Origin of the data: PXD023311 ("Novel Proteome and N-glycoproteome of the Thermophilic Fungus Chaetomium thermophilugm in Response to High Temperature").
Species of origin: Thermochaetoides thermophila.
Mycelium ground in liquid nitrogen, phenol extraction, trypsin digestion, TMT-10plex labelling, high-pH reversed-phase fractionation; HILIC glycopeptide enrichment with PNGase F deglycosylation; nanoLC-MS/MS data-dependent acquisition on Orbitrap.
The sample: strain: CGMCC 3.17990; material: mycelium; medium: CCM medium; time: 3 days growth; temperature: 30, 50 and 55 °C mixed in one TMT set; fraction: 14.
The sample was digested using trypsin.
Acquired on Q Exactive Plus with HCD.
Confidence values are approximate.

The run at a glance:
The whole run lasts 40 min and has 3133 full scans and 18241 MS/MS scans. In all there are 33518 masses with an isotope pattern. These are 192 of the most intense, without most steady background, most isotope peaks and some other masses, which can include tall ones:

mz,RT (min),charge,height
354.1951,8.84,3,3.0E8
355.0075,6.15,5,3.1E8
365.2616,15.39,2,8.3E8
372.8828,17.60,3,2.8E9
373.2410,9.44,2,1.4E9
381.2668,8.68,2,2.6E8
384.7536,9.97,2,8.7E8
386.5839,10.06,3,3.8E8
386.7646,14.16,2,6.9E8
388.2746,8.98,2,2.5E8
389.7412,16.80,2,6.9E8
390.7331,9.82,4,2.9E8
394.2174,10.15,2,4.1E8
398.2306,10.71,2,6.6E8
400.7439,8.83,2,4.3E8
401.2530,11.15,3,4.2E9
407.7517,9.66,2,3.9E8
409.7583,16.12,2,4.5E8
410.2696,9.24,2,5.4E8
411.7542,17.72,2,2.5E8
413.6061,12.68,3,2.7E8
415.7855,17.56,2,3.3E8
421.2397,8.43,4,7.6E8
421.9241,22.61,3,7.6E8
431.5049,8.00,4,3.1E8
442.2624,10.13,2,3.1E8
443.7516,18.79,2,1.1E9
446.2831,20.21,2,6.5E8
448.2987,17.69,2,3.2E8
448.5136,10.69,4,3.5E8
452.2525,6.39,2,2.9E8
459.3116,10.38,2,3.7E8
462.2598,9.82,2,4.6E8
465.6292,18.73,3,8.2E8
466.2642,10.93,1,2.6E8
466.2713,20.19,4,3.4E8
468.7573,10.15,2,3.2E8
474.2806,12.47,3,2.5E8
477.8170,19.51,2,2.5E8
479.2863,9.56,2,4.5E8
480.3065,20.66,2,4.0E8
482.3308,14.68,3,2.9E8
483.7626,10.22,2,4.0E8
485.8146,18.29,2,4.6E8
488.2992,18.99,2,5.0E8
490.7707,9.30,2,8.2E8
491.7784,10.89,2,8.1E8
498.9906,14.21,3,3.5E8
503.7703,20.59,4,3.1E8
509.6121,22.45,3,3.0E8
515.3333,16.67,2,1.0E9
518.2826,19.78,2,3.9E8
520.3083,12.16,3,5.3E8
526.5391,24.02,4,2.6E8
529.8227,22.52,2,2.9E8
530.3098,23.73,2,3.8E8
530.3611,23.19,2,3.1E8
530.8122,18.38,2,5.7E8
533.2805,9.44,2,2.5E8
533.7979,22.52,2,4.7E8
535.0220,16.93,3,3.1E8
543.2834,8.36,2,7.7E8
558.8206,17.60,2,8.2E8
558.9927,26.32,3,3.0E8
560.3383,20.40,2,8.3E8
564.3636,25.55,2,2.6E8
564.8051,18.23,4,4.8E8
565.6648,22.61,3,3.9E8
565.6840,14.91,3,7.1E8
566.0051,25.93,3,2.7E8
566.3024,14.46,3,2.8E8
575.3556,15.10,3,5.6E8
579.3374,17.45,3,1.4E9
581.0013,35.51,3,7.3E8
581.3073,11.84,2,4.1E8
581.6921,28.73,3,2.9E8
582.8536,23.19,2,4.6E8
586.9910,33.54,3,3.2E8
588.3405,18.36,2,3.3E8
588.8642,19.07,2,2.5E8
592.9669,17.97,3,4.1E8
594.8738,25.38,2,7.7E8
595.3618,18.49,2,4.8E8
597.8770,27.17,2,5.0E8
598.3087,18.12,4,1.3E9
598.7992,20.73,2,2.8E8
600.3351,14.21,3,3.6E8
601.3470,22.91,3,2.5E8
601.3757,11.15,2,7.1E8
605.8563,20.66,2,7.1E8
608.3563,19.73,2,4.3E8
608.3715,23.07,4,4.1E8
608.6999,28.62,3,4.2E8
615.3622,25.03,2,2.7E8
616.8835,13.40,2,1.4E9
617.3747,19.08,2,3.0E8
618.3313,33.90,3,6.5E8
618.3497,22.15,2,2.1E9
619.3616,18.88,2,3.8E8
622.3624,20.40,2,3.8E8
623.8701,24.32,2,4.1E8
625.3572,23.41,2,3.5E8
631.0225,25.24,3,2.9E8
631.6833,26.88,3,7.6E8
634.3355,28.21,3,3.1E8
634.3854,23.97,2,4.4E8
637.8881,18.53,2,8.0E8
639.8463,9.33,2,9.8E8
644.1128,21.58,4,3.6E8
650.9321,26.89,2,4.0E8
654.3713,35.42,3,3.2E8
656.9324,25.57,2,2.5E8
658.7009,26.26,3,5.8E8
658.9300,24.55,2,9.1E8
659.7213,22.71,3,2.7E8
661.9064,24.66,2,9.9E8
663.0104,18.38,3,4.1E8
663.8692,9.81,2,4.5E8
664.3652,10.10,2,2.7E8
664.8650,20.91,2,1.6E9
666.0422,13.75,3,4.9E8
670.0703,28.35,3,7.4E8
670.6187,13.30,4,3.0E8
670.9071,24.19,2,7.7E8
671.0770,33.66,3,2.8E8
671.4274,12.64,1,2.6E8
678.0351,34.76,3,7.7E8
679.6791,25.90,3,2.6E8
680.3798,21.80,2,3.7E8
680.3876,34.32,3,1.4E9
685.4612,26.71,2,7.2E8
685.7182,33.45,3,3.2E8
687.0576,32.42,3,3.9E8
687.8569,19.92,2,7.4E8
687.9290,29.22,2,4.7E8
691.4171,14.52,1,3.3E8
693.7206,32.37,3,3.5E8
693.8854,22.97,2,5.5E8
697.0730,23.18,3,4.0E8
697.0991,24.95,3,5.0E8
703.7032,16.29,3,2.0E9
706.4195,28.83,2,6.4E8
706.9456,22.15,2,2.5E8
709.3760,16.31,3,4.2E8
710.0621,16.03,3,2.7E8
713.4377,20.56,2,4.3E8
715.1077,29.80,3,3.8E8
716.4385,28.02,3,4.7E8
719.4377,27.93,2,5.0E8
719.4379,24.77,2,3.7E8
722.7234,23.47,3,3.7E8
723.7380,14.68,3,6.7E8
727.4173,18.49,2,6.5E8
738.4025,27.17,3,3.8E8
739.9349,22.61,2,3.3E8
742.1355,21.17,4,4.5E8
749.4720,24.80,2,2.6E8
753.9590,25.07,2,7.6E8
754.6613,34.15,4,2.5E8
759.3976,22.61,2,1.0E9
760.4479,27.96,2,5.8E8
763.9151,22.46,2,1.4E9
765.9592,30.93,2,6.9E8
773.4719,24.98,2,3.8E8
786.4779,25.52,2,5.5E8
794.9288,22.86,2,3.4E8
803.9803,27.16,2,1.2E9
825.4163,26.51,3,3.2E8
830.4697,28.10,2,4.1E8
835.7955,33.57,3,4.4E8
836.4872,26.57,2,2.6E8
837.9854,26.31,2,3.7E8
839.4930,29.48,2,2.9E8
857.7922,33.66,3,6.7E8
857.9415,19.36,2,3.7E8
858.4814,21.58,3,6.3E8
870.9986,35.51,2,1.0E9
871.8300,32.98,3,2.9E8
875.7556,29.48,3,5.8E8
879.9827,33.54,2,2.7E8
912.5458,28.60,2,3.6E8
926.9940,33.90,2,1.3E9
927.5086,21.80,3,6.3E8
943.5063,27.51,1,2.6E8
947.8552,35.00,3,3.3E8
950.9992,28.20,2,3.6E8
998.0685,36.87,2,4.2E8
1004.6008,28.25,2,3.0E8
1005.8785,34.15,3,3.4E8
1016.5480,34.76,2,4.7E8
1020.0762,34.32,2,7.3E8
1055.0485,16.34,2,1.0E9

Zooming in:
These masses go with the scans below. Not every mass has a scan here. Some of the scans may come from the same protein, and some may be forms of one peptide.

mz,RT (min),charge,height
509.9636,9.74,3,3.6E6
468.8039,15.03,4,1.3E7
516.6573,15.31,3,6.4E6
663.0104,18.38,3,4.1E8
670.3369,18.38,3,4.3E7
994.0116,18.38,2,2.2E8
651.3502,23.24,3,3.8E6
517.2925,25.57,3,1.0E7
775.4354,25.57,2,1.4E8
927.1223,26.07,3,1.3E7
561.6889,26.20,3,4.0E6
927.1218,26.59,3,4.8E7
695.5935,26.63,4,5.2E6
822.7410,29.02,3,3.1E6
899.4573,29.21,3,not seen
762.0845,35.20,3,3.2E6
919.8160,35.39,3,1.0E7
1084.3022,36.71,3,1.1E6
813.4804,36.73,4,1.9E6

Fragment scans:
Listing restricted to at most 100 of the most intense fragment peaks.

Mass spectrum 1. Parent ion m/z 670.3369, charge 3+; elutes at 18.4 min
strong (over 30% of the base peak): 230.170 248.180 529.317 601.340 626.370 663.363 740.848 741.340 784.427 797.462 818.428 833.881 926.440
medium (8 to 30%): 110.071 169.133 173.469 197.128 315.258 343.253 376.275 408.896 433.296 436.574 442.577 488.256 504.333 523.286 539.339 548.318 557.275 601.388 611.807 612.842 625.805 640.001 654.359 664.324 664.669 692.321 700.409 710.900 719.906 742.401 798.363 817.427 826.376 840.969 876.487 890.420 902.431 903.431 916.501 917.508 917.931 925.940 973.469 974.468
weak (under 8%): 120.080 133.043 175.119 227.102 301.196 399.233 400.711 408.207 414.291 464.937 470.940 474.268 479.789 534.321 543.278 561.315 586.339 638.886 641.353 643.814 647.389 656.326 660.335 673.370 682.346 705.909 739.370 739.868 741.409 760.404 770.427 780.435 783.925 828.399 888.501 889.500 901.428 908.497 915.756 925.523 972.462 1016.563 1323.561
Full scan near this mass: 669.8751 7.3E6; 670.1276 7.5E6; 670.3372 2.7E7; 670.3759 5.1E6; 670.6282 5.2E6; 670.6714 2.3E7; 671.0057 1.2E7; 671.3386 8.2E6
Possible identities: none found

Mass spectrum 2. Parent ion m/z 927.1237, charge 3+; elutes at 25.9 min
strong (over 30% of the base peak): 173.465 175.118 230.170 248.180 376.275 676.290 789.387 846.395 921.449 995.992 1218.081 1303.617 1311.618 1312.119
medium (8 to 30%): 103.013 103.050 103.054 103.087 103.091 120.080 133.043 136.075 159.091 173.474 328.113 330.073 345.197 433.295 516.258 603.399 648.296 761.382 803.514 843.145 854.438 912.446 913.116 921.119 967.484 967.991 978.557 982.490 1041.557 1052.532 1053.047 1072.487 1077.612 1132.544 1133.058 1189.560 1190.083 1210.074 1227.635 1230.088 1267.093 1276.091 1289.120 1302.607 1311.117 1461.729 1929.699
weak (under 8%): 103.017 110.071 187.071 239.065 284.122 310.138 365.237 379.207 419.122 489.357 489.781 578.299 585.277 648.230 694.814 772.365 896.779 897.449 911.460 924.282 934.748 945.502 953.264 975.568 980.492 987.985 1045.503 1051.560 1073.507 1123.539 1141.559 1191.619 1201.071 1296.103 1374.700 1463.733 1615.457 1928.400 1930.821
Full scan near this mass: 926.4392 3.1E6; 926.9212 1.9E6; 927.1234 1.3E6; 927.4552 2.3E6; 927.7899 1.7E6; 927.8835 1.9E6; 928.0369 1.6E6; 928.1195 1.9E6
Possible identities:
1. (tmt)-N(deam)GNC(cam)IGPETQSFWLRPNAQGFR [confident]
From: beta-glucosidase (CTHT_0070390, G0SHK8, Chaetomium thermophilum)
Fragment assignments: 175.118 y1+ | 379.207 y3+ | 578.299 y5+ | 945.502 y8+ | 854.438 y14++ | 967.484 y16++ | 1052.532 y18++ | 1132.544 y19++ | 1189.560 y20++ | 1218.081 y21++ | 345.197 b1+ | 516.258 b3+ | 676.290 b4+ | 789.387 b5+ | 846.395 b6+ | 1072.487 b8+ | 995.992 b15++ | 1201.071 b19++ | 1041.557 y9-NH3+ | 1227.635 y10-NH3+ | 1374.700 y11-NH3+ | 1461.729 y12-NH3+ | 1123.539 y19-H2O++ | 648.296 a4+ | 761.382 a5+ | 921.119 parent-H2O+++ | 921.449 parent-NH3+++ | 284.122 int GPE | 120.080 F immonium | 133.043 C(cam) immonium | 159.091 W immonium | 230.170 cleaved tag | 967.991 y16++ isotope

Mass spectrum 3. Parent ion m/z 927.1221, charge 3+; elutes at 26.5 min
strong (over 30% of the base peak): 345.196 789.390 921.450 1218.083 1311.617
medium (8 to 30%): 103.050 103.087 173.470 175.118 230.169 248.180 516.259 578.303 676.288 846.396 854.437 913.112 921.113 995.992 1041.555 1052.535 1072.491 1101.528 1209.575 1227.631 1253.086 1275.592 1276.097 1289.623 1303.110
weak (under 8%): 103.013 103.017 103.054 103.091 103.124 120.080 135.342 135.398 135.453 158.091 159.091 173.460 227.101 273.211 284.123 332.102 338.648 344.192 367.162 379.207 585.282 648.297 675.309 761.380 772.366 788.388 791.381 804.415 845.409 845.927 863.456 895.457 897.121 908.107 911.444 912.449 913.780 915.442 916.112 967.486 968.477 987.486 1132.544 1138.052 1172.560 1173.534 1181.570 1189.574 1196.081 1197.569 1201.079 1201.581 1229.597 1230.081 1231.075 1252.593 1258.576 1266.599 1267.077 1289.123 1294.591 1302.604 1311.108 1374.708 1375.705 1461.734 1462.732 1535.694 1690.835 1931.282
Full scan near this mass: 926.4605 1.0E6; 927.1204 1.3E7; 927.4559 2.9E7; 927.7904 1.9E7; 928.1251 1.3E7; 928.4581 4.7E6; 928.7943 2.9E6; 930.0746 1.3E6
The same precursor as scan 2. Recurring here: scan 2's y3+, y5+, y14++, y16++, y18++, y19++, y20++ and y21++.
Possible identities:
1. (tmt)-N(deam)GNC(cam)IGPETQSFWLRPNAQGFR [confident]
From: beta-glucosidase (CTHT_0070390, G0SHK8, Chaetomium thermophilum)
Fragment assignments: 175.118 y1+ | 379.207 y3+ | 578.303 y5+ | 854.437 y14++ | 967.486 y16++ | 1052.535 y18++ | 1132.544 y19++ | 1189.574 y20++ | 1218.083 y21++ | 345.196 b1+ | 516.259 b3+ | 676.288 b4+ | 846.396 b6+ | 1072.491 b8+ | 1173.534 b9+ | 1535.694 b12+ | 995.992 b15++ | 1101.528 b17++ | 1201.079 b19++ | 1229.597 b20++ | 1303.110 b21++ | 158.091 y1-NH3+ | 772.366 y7-NH3+ | 1041.555 y9-NH3+ | 1227.631 y10-NH3+ | 1374.708 y11-NH3+ | 1461.734 y12-NH3+ | 1690.835 y14-NH3+ | 845.927 y14-NH3++ | 1209.575 y21-NH3++ | 648.297 a4+ | 921.113 parent-H2O+++ | 921.450 parent-NH3+++ | 227.101 int PE | 284.123 int GPE | 332.102 int GNC(cam) | 120.080 F immonium | 159.091 W immonium | 230.169 cleaved tag | 1201.581 b19++ isotope | 1375.705 y11-NH3+ isotope | 1462.732 y12-NH3+ isotope

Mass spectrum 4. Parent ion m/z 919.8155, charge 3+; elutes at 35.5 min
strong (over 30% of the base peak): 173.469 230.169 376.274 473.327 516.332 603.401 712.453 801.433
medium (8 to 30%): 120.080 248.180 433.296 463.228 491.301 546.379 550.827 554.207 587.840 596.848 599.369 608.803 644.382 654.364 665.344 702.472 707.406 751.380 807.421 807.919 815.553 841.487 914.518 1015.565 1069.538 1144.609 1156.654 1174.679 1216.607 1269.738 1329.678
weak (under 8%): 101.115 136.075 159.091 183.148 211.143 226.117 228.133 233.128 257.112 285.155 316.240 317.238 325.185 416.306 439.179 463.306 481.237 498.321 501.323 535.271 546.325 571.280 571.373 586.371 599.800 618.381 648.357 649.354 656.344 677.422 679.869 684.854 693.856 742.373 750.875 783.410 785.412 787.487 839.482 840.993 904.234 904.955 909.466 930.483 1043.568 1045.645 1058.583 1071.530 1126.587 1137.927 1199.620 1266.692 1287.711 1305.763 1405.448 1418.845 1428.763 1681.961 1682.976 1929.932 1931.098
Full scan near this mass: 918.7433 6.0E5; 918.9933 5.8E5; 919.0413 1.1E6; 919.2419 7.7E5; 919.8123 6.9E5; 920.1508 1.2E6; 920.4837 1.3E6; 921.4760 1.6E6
Possible identities:
1. K(tmt)GTPPEDDFLGNLETLFYDK(tmt) [fairly confident]
From: beta-glucosidase (CTHT_0070390, G0SHK8, Chaetomium thermophilum)
Fragment assignments: 376.274 y1+ | 491.301 y2+ | 654.364 y3+ | 801.433 y4+ | 914.518 y5+ | 1015.565 y6+ | 1144.609 y7+ | 1428.763 y10+ | 516.332 b3+ | 839.482 b6+ | 1069.538 b8+ | 535.271 b8++ | 1216.607 b9+ | 608.803 b9++ | 1329.678 b10+ | 665.344 b10++ | 693.856 b11++ | 750.875 b12++ | 807.421 b13++ | 1126.587 y7-H2O+ | 498.321 b3-H2O+ | 599.800 b9-H2O++ | 656.344 b10-H2O++ | 684.854 b11-H2O++ | 742.373 b12-NH3++ | 285.155 int LGN | 439.179 int PPED | 554.207 int PPEDD | 120.080 F immonium | 136.075 Y immonium | 230.169 cleaved tag | 807.919 b13++ isotope

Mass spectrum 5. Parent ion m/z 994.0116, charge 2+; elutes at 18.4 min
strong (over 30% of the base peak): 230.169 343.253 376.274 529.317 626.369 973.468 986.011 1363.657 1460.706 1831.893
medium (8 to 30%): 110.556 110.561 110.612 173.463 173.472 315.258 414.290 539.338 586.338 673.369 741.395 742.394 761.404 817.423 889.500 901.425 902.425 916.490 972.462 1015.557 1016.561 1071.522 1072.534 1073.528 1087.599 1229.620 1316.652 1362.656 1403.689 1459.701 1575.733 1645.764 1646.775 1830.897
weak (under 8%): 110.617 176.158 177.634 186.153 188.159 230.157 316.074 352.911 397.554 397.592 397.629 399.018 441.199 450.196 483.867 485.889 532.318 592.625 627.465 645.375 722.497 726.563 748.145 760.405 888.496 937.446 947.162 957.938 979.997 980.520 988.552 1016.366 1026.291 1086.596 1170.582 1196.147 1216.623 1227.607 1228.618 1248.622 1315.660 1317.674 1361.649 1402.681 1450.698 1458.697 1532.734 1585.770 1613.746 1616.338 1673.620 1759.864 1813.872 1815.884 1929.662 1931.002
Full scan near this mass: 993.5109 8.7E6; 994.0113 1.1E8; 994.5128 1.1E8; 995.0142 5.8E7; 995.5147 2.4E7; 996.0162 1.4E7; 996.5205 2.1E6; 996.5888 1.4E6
Possible identities:
1. (tmt)-IADGSSGVVAC(cam)DSYK(tmt) [confident]
From: beta-glucosidase (CTHT_0070390, G0SHK8, Chaetomium thermophilum)
Fragment assignments: 376.274 y1+ | 539.338 y2+ | 626.369 y3+ | 741.395 y4+ | 901.425 y5+ | 972.462 y6+ | 1071.522 y7+ | 1458.697 y12+ | 343.253 b1+ | 414.290 b2+ | 529.317 b3+ | 586.338 b4+ | 673.369 b5+ | 760.405 b6+ | 817.423 b7+ | 916.490 b8+ | 1015.557 b9+ | 1086.596 b10+ | 1361.649 b12+ | 742.394 b6-H2O+ | 1228.618 b11-H2O+ | 315.258 a1+ | 645.375 a5+ | 888.496 a8+ | 230.169 cleaved tag | 1229.620 b11-H2O+ isotope

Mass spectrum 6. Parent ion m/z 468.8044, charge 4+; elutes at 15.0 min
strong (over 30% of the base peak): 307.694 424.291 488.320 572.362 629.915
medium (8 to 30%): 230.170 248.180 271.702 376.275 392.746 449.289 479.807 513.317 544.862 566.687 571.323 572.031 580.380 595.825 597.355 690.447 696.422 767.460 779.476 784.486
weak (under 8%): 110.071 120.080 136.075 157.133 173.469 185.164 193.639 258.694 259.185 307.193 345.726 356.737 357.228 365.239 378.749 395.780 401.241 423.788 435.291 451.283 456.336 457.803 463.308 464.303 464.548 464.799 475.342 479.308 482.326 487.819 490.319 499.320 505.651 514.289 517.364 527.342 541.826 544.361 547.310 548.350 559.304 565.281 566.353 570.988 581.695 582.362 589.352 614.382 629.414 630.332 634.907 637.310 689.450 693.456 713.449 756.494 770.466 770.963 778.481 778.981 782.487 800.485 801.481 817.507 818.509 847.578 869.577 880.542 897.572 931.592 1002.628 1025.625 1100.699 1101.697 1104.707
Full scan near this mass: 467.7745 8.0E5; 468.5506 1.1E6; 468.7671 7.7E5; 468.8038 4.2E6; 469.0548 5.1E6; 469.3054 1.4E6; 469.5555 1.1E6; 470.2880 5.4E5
Possible identities:
1. (tmt)-RLDVALQGGK(tmt)K(tmt) [confident]
From: Glutathione S-transferase-like protein (CTHT_0020140, G0S391, Chaetomium thermophilum)
Fragment assignments: 376.275 y1+ | 395.780 y3++ | 847.578 y4+ | 424.291 y4++ | 488.320 y5++ | 544.862 y6++ | 580.380 y7++ | 629.915 y8++ | 193.639 b1++ | 614.382 b3+ | 307.694 b3++ | 713.449 b4+ | 357.228 b4++ | 784.486 b5+ | 392.746 b5++ | 897.572 b6+ | 449.289 b6++ | 1025.625 b7+ | 513.317 b7++ | 541.826 b8++ | 479.807 y5-NH3++ | 482.326 b2-NH3+ | 597.355 b3-NH3+ | 696.422 b4-NH3+ | 767.460 b5-NH3+ | 880.542 b6-NH3+ | 756.494 a5+ | 869.577 a6+ | 464.303 parent-H2O++++ | 464.548 parent-NH3++++ | 230.170 cleaved tag | 464.799 parent-NH3++++ isotope

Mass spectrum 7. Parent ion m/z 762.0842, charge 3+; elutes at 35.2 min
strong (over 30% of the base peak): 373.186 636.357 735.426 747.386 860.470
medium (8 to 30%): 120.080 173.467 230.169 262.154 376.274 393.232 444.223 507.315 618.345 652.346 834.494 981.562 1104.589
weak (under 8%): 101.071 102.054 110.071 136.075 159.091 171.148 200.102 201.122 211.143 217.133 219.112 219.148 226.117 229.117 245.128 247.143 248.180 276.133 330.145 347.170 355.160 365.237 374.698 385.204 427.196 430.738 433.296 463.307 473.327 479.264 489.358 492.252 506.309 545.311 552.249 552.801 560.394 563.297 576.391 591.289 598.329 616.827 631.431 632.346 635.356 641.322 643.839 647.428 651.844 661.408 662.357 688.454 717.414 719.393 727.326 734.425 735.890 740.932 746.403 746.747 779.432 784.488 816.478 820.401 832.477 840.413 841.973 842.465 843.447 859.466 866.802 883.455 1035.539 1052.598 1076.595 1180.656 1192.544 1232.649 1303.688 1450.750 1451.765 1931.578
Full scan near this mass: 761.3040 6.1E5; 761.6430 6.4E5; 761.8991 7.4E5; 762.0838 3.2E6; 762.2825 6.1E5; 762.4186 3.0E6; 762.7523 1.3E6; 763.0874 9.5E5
Possible identities:
1. (tmt)-YPQELPFQAFVVEMK(tmt) [confident]
From: mRNA-capping enzyme subunit alpha (CTHT_0023020, G0S4P1, Chaetomium thermophilum)
Fragment assignments: 376.274 y1+ | 507.315 y2+ | 636.357 y3+ | 735.426 y4+ | 834.494 y5+ | 981.562 y6+ | 1052.598 y7+ | 1180.656 y8+ | 393.232 b1+ | 618.345 b3+ | 747.386 b4+ | 860.470 b5+ | 1104.589 b7+ | 1232.649 b8+ | 1303.688 b9+ | 1450.750 b10+ | 717.414 y4-H2O+ | 816.478 y5-H2O+ | 842.465 b5-H2O+ | 843.447 b5-NH3+ | 365.237 a1+ | 719.393 a4+ | 832.477 a5+ | 1076.595 a7+ | 200.102 int QA | 201.122 int VE-CO | 211.143 int LP | 217.133 int PF-CO | 219.112 int AF | 219.148 int FV-CO | 226.117 int PQ | 229.117 int VE | 245.128 int PF | 247.143 int FV | 276.133 int FQ | 347.170 int FQA | 355.160 int PQE | 373.186 int PFQ | 444.223 int PFQA | 591.289 int PFQAF | 101.071 Q immonium | 102.054 E immonium | 120.080 F immonium | 136.075 Y immonium | 230.169 cleaved tag | 1451.765 b10+ isotope

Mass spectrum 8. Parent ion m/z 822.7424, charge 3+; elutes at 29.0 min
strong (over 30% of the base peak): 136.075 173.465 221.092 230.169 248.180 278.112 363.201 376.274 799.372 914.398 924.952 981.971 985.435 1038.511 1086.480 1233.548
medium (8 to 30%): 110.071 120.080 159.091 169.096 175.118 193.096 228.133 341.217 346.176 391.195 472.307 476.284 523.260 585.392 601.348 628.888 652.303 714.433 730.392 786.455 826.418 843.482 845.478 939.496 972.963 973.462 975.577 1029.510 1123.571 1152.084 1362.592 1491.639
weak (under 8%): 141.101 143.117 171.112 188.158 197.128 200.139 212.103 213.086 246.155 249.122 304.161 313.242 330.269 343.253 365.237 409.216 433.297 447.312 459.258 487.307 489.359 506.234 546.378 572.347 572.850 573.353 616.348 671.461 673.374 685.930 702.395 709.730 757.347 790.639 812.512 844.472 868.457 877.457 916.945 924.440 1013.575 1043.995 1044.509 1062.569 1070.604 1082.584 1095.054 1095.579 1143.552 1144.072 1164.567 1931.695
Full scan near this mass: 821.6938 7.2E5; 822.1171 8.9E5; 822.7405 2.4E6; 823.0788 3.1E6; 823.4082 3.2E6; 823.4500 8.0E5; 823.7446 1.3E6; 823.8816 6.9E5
Possible identities:
1. YGGLLNK(tmt)EEFTADFENYAR [confident]
From: beta-glucosidase (CTHT_0070390, G0SHK8, Chaetomium thermophilum)
Fragment assignments: 175.118 y1+ | 246.155 y2+ | 409.216 y3+ | 523.260 y4+ | 652.303 y5+ | 799.372 y6+ | 914.398 y7+ | 985.435 y8+ | 1086.480 y9+ | 1233.548 y10+ | 1362.592 y11+ | 1491.639 y12+ | 924.952 y13++ | 981.971 y14++ | 1038.511 y15++ | 1095.054 y16++ | 1123.571 y17++ | 1152.084 y18++ | 221.092 b2+ | 278.112 b3+ | 391.195 b4+ | 975.577 b7+ | 1029.510 b16++ | 506.234 y4-NH3+ | 972.963 y14-H2O++ | 973.462 y14-NH3++ | 1143.552 y18-NH3++ | 193.096 a2+ | 363.201 a4+ | 143.117 int GL-CO | 171.112 int GL | 200.139 int LN-CO | 228.133 int LN | 249.122 int FT | 341.217 int LLN | 472.307 int NK(tmt) | 487.307 int K(tmt)E | 585.392 int LNK(tmt) | 601.348 int NK(tmt)E | 616.348 int K(tmt)EE | 714.433 int LNK(tmt)E | 730.392 int NK(tmt)EE | 120.080 F immonium | 136.075 Y immonium | 230.169 cleaved tag

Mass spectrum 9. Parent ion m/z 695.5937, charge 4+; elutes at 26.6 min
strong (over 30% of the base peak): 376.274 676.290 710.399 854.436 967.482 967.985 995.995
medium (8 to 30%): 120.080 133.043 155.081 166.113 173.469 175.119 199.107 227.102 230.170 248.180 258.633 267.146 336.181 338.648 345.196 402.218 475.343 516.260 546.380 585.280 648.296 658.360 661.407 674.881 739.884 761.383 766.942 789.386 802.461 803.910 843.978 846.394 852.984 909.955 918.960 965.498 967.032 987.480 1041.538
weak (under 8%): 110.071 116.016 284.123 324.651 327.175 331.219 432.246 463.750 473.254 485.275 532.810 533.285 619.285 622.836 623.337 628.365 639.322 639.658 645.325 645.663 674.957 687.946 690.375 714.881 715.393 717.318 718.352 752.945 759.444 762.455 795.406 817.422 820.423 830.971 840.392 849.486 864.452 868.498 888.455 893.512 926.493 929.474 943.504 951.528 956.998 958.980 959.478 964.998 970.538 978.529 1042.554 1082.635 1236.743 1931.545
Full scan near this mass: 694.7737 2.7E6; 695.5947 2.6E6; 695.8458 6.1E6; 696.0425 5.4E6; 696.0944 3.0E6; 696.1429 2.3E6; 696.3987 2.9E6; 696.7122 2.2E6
The same neutral mass as scan 3, in a different charge state and at about the same time. Shared peaks include that scan's b1+, b3+, b4+, b6+, y1+, y14++ and y16++.
Possible identities:
1. (tmt)-N(deam)GNC(cam)IGPETQSFWLRPNAQGFR [confident]
From: beta-glucosidase (CTHT_0070390, G0SHK8, Chaetomium thermophilum)
Fragment assignments: 175.119 y1+ | 473.254 y8++ | 622.836 y10++ | 739.884 y12++ | 803.910 y13++ | 854.436 y14++ | 918.960 y15++ | 967.482 y16++ | 645.325 y16+++ | 345.196 b1+ | 402.218 b2+ | 516.260 b3+ | 676.290 b4+ | 846.394 b6+ | 795.406 y13-NH3++ | 909.955 y15-H2O++ | 958.980 y16-NH3++ | 648.296 a4+ | 284.123 int GPE | 120.080 F immonium | 133.043 C(cam) immonium | 230.170 cleaved tag | 623.337 y10++ isotope | 645.663 y16+++ isotope | 959.478 y16-NH3++ isotope | 967.985 y16++ isotope

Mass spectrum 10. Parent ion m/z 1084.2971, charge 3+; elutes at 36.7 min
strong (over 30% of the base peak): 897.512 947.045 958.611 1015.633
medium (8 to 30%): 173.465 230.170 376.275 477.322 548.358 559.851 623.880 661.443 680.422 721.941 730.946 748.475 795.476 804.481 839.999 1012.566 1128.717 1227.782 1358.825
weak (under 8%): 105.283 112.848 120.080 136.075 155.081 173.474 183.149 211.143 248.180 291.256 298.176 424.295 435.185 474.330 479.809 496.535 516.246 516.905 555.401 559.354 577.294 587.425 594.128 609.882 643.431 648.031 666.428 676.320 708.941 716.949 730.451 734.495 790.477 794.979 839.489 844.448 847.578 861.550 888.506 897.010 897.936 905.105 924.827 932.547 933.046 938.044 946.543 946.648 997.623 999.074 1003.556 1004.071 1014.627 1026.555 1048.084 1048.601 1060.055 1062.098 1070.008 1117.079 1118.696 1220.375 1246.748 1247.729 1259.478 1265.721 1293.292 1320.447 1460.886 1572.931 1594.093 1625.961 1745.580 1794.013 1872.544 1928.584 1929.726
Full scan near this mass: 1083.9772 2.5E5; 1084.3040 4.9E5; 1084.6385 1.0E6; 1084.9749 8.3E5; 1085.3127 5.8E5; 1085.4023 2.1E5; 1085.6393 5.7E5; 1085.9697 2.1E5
Possible identities:
1. (tmt)-K(tmt)FLVGDQLTFADVMVLGPLSLATK(tmt) [fairly confident]
From: Glutathione S-transferase-like protein (CTHT_0020140, G0S391, Chaetomium thermophilum)
Fragment assignments: 376.275 y1+ | 477.322 y2+ | 548.358 y3+ | 661.443 y4+ | 748.475 y5+ | 861.550 y6+ | 958.611 y7+ | 479.809 y7++ | 1015.633 y8+ | 1128.717 y9+ | 1227.782 y10+ | 1358.825 y11+ | 1572.931 y13+ | 946.543 y16++ | 587.425 b1+ | 734.495 b2+ | 847.578 b3+ | 424.295 b3++ | 946.648 b4+ | 1118.696 b6+ | 559.851 b6++ | 1246.748 b7+ | 623.880 b7++ | 680.422 b8++ | 1460.886 b9+ | 730.946 b9++ | 804.481 b10++ | 839.999 b11++ | 1794.013 b12+ | 897.512 b12++ | 947.045 b13++ | 1012.566 b14++ | 1062.098 b15++ | 643.431 y4-H2O+ | 997.623 y8-H2O+ | 721.941 b9-H2O++ | 795.476 b10-H2O++ | 888.506 b12-H2O++ | 938.044 b13-H2O++ | 1003.556 b14-H2O++ | 1625.961 parent++ | 155.081 int GP | 183.149 int PL-CO | 211.143 int PL | 298.176 int PLS | 435.185 int TFAD | 120.080 F immonium | 230.170 cleaved tag

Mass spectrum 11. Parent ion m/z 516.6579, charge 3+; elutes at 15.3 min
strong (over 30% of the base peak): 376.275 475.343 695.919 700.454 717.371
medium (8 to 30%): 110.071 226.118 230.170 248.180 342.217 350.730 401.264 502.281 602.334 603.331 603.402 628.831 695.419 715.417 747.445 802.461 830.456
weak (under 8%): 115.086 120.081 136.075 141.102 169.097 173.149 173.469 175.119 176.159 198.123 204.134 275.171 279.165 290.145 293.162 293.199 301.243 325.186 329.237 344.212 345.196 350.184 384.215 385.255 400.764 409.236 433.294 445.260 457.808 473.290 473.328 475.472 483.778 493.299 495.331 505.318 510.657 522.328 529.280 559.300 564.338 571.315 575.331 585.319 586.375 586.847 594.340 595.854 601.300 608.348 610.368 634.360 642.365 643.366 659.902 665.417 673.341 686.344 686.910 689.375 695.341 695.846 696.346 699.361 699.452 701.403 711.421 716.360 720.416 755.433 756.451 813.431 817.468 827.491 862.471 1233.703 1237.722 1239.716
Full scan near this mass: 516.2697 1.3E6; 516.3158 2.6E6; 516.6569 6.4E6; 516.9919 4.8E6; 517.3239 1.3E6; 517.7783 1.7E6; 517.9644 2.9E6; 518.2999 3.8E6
Possible identities:
1. (tmt)-VK(tmt)DLEEK(tmt) [fairly confident]
From: Nuclear distribution protein (CTHT_0010570, G0S0M7, Chaetomium thermophilum)
Fragment assignments: 376.275 y1+ | 505.318 y2+ | 634.360 y3+ | 747.445 y4+ | 862.471 y5+ | 610.368 y6++ | 329.237 b1+ | 401.264 b3++ | 457.808 b4++ | 522.328 b5++ | 586.847 b6++ | 301.243 a1+ | 510.657 parent-H2O+++ | 230.170 cleaved tag

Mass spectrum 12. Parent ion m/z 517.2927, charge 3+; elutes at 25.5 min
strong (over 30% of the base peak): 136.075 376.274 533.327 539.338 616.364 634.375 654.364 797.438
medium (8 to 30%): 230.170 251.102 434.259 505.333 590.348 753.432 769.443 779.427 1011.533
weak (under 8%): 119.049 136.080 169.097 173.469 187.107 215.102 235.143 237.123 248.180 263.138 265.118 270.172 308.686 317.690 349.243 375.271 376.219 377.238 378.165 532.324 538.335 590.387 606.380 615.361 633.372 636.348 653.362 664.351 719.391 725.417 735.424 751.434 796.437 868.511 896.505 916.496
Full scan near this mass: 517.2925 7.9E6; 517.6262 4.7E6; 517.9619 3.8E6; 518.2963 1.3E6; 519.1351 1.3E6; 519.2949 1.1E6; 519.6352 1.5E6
Possible identities:
1. (tmt)-FGVTYVDYK(tmt) [confident]
From: beta-glucosidase (CTHT_0070390, G0SHK8, Chaetomium thermophilum)
Fragment assignments: 376.274 y1+ | 539.338 y2+ | 270.172 y2++ | 654.364 y3+ | 753.432 y4+ | 916.496 y5+ | 377.238 b1+ | 434.259 b2+ | 533.327 b3+ | 634.375 b4+ | 797.438 b5+ | 896.505 b6+ | 1011.533 b7+ | 636.348 y3-H2O+ | 735.424 y4-H2O+ | 616.364 b4-H2O+ | 779.427 b5-H2O+ | 349.243 a1+ | 505.333 a3+ | 606.380 a4+ | 769.443 a5+ | 868.511 a6+ | 187.107 int VD-CO | 215.102 int VD | 235.143 int YV-CO | 237.123 int TY-CO | 263.138 int YV | 265.118 int TY | 378.165 int YVD | 136.075 Y immonium | 230.170 cleaved tag

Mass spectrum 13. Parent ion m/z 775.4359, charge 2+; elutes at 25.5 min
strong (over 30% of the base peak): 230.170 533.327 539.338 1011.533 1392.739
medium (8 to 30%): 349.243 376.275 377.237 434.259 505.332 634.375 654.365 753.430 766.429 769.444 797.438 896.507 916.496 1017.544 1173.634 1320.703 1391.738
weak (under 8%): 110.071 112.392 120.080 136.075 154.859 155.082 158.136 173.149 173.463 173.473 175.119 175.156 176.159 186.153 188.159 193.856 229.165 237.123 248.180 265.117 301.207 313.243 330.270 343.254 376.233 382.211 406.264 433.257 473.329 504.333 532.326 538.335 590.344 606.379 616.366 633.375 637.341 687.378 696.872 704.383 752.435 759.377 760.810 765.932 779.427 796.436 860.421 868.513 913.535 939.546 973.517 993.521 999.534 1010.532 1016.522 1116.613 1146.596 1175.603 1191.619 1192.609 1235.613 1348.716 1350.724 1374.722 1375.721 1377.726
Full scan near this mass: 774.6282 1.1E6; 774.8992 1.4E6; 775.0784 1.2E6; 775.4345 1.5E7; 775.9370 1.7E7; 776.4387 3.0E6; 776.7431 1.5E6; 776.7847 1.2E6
The same neutral mass as scan 12, in a different charge state and at about the same time. Recurring here: scan 12's b5+, b6+, b7+, y1+, y2+, y3+, y4+ and y5+.
Possible identities:
1. (tmt)-FGVTYVDYK(tmt) [confident]
From: beta-glucosidase (CTHT_0070390, G0SHK8, Chaetomium thermophilum)
Fragment assignments: 376.275 y1+ | 539.338 y2+ | 654.365 y3+ | 753.430 y4+ | 916.496 y5+ | 1017.544 y6+ | 1116.613 y7+ | 1173.634 y8+ | 377.237 b1+ | 434.259 b2+ | 533.327 b3+ | 634.375 b4+ | 797.438 b5+ | 896.507 b6+ | 1011.533 b7+ | 637.341 y3-NH3+ | 999.534 y6-H2O+ | 616.366 b4-H2O+ | 779.427 b5-H2O+ | 993.521 b7-H2O+ | 349.243 a1+ | 406.264 a2+ | 505.332 a3+ | 606.379 a4+ | 769.444 a5+ | 868.513 a6+ | 766.429 parent-H2O++ | 237.123 int TY-CO | 265.117 int TY | 120.080 F immonium | 136.075 Y immonium | 230.170 cleaved tag

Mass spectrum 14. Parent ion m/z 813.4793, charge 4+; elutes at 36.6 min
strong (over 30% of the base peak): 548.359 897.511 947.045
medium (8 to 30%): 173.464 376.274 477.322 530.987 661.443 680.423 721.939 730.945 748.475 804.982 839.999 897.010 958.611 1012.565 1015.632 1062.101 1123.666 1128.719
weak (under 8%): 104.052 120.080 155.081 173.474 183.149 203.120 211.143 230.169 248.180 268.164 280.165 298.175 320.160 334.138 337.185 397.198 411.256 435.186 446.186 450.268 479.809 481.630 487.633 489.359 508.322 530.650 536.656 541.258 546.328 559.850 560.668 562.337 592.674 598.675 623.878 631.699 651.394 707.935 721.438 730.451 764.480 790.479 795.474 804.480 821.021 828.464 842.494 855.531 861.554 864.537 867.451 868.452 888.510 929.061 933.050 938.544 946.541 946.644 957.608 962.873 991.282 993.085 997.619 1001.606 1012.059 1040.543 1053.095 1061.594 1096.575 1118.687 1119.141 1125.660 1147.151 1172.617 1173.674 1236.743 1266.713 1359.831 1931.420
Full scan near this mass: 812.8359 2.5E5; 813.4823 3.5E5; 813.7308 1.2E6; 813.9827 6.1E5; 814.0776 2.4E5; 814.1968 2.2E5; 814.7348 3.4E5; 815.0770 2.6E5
The same neutral mass as scan 10, in a different charge state and at about the same time. The peaks in common include that scan's y4+, y5+, y6+, y7+, y7++, y8+, y9+ and y16++.
Possible identities:
1. (tmt)-K(tmt)FLVGDQLTFADVMVLGPLSLATK(tmt) [confident]
From: Glutathione S-transferase-like protein (CTHT_0020140, G0S391, Chaetomium thermophilum)
Fragment assignments: 376.274 y1+ | 477.322 y2+ | 548.359 y3+ | 661.443 y4+ | 748.475 y5+ | 861.554 y6+ | 958.611 y7+ | 479.809 y7++ | 1015.632 y8+ | 508.322 y8++ | 1128.719 y9+ | 946.541 y16++ | 946.644 b4+ | 1118.687 b6+ | 559.850 b6++ | 623.878 b7++ | 1359.831 b8+ | 680.423 b8++ | 730.945 b9++ | 804.480 b10++ | 839.999 b11++ | 897.511 b12++ | 947.045 b13++ | 1012.565 b14++ | 1062.101 b15++ | 1147.151 b17++ | 997.619 y8-H2O+ | 721.939 b9-H2O++ | 795.474 b10-H2O++ | 888.510 b12-H2O++ | 1053.095 b15-H2O++ | 155.081 int GP | 183.149 int PL-CO | 211.143 int PL | 268.164 int LGP | 280.165 int PLS-H2O | 298.175 int PLS | 320.160 int TFA | 334.138 int FAD | 411.256 int PLSL | 435.186 int TFAD | 104.052 M immonium | 120.080 F immonium | 230.169 cleaved tag | 804.982 b10++ isotope

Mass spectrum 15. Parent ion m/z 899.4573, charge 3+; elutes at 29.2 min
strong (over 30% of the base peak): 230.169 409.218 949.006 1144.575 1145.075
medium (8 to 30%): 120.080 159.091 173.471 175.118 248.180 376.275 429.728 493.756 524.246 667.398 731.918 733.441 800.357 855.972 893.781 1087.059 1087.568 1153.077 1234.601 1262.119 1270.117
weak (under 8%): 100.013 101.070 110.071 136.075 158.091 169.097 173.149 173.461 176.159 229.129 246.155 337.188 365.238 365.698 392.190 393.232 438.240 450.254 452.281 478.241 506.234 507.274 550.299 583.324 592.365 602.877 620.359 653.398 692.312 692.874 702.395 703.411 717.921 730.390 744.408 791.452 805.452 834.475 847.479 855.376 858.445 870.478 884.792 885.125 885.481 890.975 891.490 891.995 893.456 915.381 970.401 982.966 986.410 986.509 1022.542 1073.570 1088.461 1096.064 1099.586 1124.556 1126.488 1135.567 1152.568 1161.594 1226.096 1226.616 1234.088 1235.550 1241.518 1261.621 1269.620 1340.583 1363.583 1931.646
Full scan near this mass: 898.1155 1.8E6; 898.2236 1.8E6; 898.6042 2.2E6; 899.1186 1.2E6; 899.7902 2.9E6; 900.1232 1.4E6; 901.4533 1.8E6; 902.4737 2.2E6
Compared with scan 8, this peptide measures about 230.14 Da heavier. The peaks in common include that scan's y1+, y2+ and y3+. Shifted by that mass, divided by the ion's charge: scan 8's b16++ to 1144.575.
Possible identities:
1. (tmt)-YGGLLNK(tmt)EEFTADFEN(deam)YAR [confident]
From: beta-glucosidase (CTHT_0070390, G0SHK8, Chaetomium thermophilum)
Fragment assignments: 175.118 y1+ | 246.155 y2+ | 409.218 y3+ | 524.246 y4+ | 800.357 y6+ | 915.381 y7+ | 986.410 y8+ | 1363.583 y11+ | 1152.568 y18++ | 393.232 b1+ | 450.254 b2+ | 507.274 b3+ | 620.359 b4+ | 733.441 b5+ | 847.479 b6+ | 602.877 b7++ | 667.398 b8++ | 731.918 b9++ | 805.452 b10++ | 855.972 b11++ | 891.490 b12++ | 949.006 b13++ | 1022.542 b14++ | 1087.059 b15++ | 1144.575 b16++ | 1226.096 b17++ | 1261.621 b18++ | 158.091 y1-NH3+ | 229.129 y2-NH3+ | 392.190 y3-NH3+ | 506.234 y4-H2O+ | 1135.567 b16-H2O++ | 365.238 a1+ | 592.365 a4+ | 893.456 parent-H2O+++ | 893.781 parent-NH3+++ | 730.390 int NK(tmt)EE | 120.080 F immonium | 136.075 Y immonium | 230.169 cleaved tag | 891.995 b12++ isotope | 1087.568 b15++ isotope | 1145.075 b16++ isotope | 1153.077 y18++ isotope | 1262.119 b18++ isotope

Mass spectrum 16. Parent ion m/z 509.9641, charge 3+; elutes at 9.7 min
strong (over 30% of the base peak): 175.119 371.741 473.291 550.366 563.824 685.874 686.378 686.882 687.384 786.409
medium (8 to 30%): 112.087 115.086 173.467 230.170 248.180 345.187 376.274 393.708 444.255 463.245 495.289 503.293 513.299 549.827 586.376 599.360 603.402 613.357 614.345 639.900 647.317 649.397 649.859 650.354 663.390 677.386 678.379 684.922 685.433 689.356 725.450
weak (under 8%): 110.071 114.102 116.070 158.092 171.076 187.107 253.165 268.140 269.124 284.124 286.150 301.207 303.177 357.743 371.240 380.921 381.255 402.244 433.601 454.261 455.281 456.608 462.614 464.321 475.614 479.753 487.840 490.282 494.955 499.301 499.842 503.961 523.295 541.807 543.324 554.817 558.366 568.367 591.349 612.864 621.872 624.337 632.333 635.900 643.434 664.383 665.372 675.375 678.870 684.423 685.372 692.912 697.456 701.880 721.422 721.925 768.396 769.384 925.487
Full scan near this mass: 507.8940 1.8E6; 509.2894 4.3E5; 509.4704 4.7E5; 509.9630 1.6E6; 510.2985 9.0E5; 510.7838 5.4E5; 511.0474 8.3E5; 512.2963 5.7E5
Possible identities:
1. (tmt)-AATLRPGETVQR [confident]
From: phosphoinositide 5-phosphatase (CTHT_0054150, G0SBM9, Chaetomium thermophilum)
Fragment assignments: 175.119 y1+ | 303.177 y2+ | 402.244 y3+ | 503.293 y4+ | 632.333 y5+ | 689.356 y6+ | 786.409 y7+ | 393.708 y7++ | 614.345 y11++ | 301.207 b1+ | 473.291 b3+ | 586.376 b4+ | 371.741 b5++ | 513.299 b8++ | 563.824 b9++ | 613.357 b10++ | 677.386 b11++ | 158.092 y1-NH3+ | 286.150 y2-NH3+ | 768.396 y7-H2O+ | 769.384 y7-NH3+ | 925.487 y8-NH3+ | 463.245 y8-NH3++ | 455.281 b3-H2O+ | 568.367 b4-H2O+ | 725.450 b5-NH3+ | 554.817 b9-H2O++ | 503.961 parent-H2O+++ | 284.124 int PGE | 371.240 int TLR | 112.087 R-NH3 immonium | 230.170 cleaved tag

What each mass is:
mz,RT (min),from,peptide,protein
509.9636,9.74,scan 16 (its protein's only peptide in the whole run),(tmt)-AATLRPGETVQR,phosphoinositide 5-phosphatase (G0SBM9) (rests on one peptide)
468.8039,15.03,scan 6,(tmt)-RLDVALQGGK(tmt)K(tmt),Glutathione S-transferase-like protein (G0S391)
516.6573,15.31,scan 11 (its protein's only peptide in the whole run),(tmt)-VK(tmt)DLEEK(tmt),Nuclear distribution protein (G0S0M7) (rests on one peptide)
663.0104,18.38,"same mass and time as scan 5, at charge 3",(tmt)-IADGSSGVVAC(cam)DSYK(tmt),beta-glucosidase (G0SHK8)
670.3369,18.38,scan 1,no label,-
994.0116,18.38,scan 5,(tmt)-IADGSSGVVAC(cam)DSYK(tmt),beta-glucosidase (G0SHK8)
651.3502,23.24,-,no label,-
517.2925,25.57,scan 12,(tmt)-FGVTYVDYK(tmt),beta-glucosidase (G0SHK8)
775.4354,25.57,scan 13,(tmt)-FGVTYVDYK(tmt),beta-glucosidase (G0SHK8)
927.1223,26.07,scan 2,(tmt)-N(deam)GNC(cam)IGPETQSFWLRPNAQGFR,beta-glucosidase (G0SHK8)
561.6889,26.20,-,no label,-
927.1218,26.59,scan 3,(tmt)-N(deam)GNC(cam)IGPETQSFWLRPNAQGFR,beta-glucosidase (G0SHK8)
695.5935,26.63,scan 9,(tmt)-N(deam)GNC(cam)IGPETQSFWLRPNAQGFR,beta-glucosidase (G0SHK8)
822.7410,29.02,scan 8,YGGLLNK(tmt)EEFTADFENYAR,beta-glucosidase (G0SHK8)
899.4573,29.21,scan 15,(tmt)-YGGLLNK(tmt)EEFTADFEN(deam)YAR,beta-glucosidase (G0SHK8)
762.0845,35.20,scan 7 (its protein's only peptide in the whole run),(tmt)-YPQELPFQAFVVEMK(tmt),mRNA-capping enzyme subunit alpha (G0S4P1) (rests on one peptide)
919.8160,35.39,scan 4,K(tmt)GTPPEDDFLGNLETLFYDK(tmt),beta-glucosidase (G0SHK8)
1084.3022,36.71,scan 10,(tmt)-K(tmt)FLVGDQLTFADVMVLGPLSLATK(tmt),Glutathione S-transferase-like protein (G0S391)
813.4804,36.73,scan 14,(tmt)-K(tmt)FLVGDQLTFADVMVLGPLSLATK(tmt),Glutathione S-transferase-like protein (G0S391)

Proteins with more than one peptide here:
- Scans 2, 3, 4, 5, 8, 9, 12, 13 and 15: 5 peptides of beta-glucosidase (CTHT_0070390, G0SHK8, Chaetomium thermophilum). These scans cover residues 42-56, 131-149, 317-358 and 443-451 of its 500 residues.
- Scans 6, 10 and 14: 2 peptides of Glutathione S-transferase-like protein (CTHT_0020140, G0S391, Chaetomium thermophilum). These scans cover residues 146-179 of its 222 residues.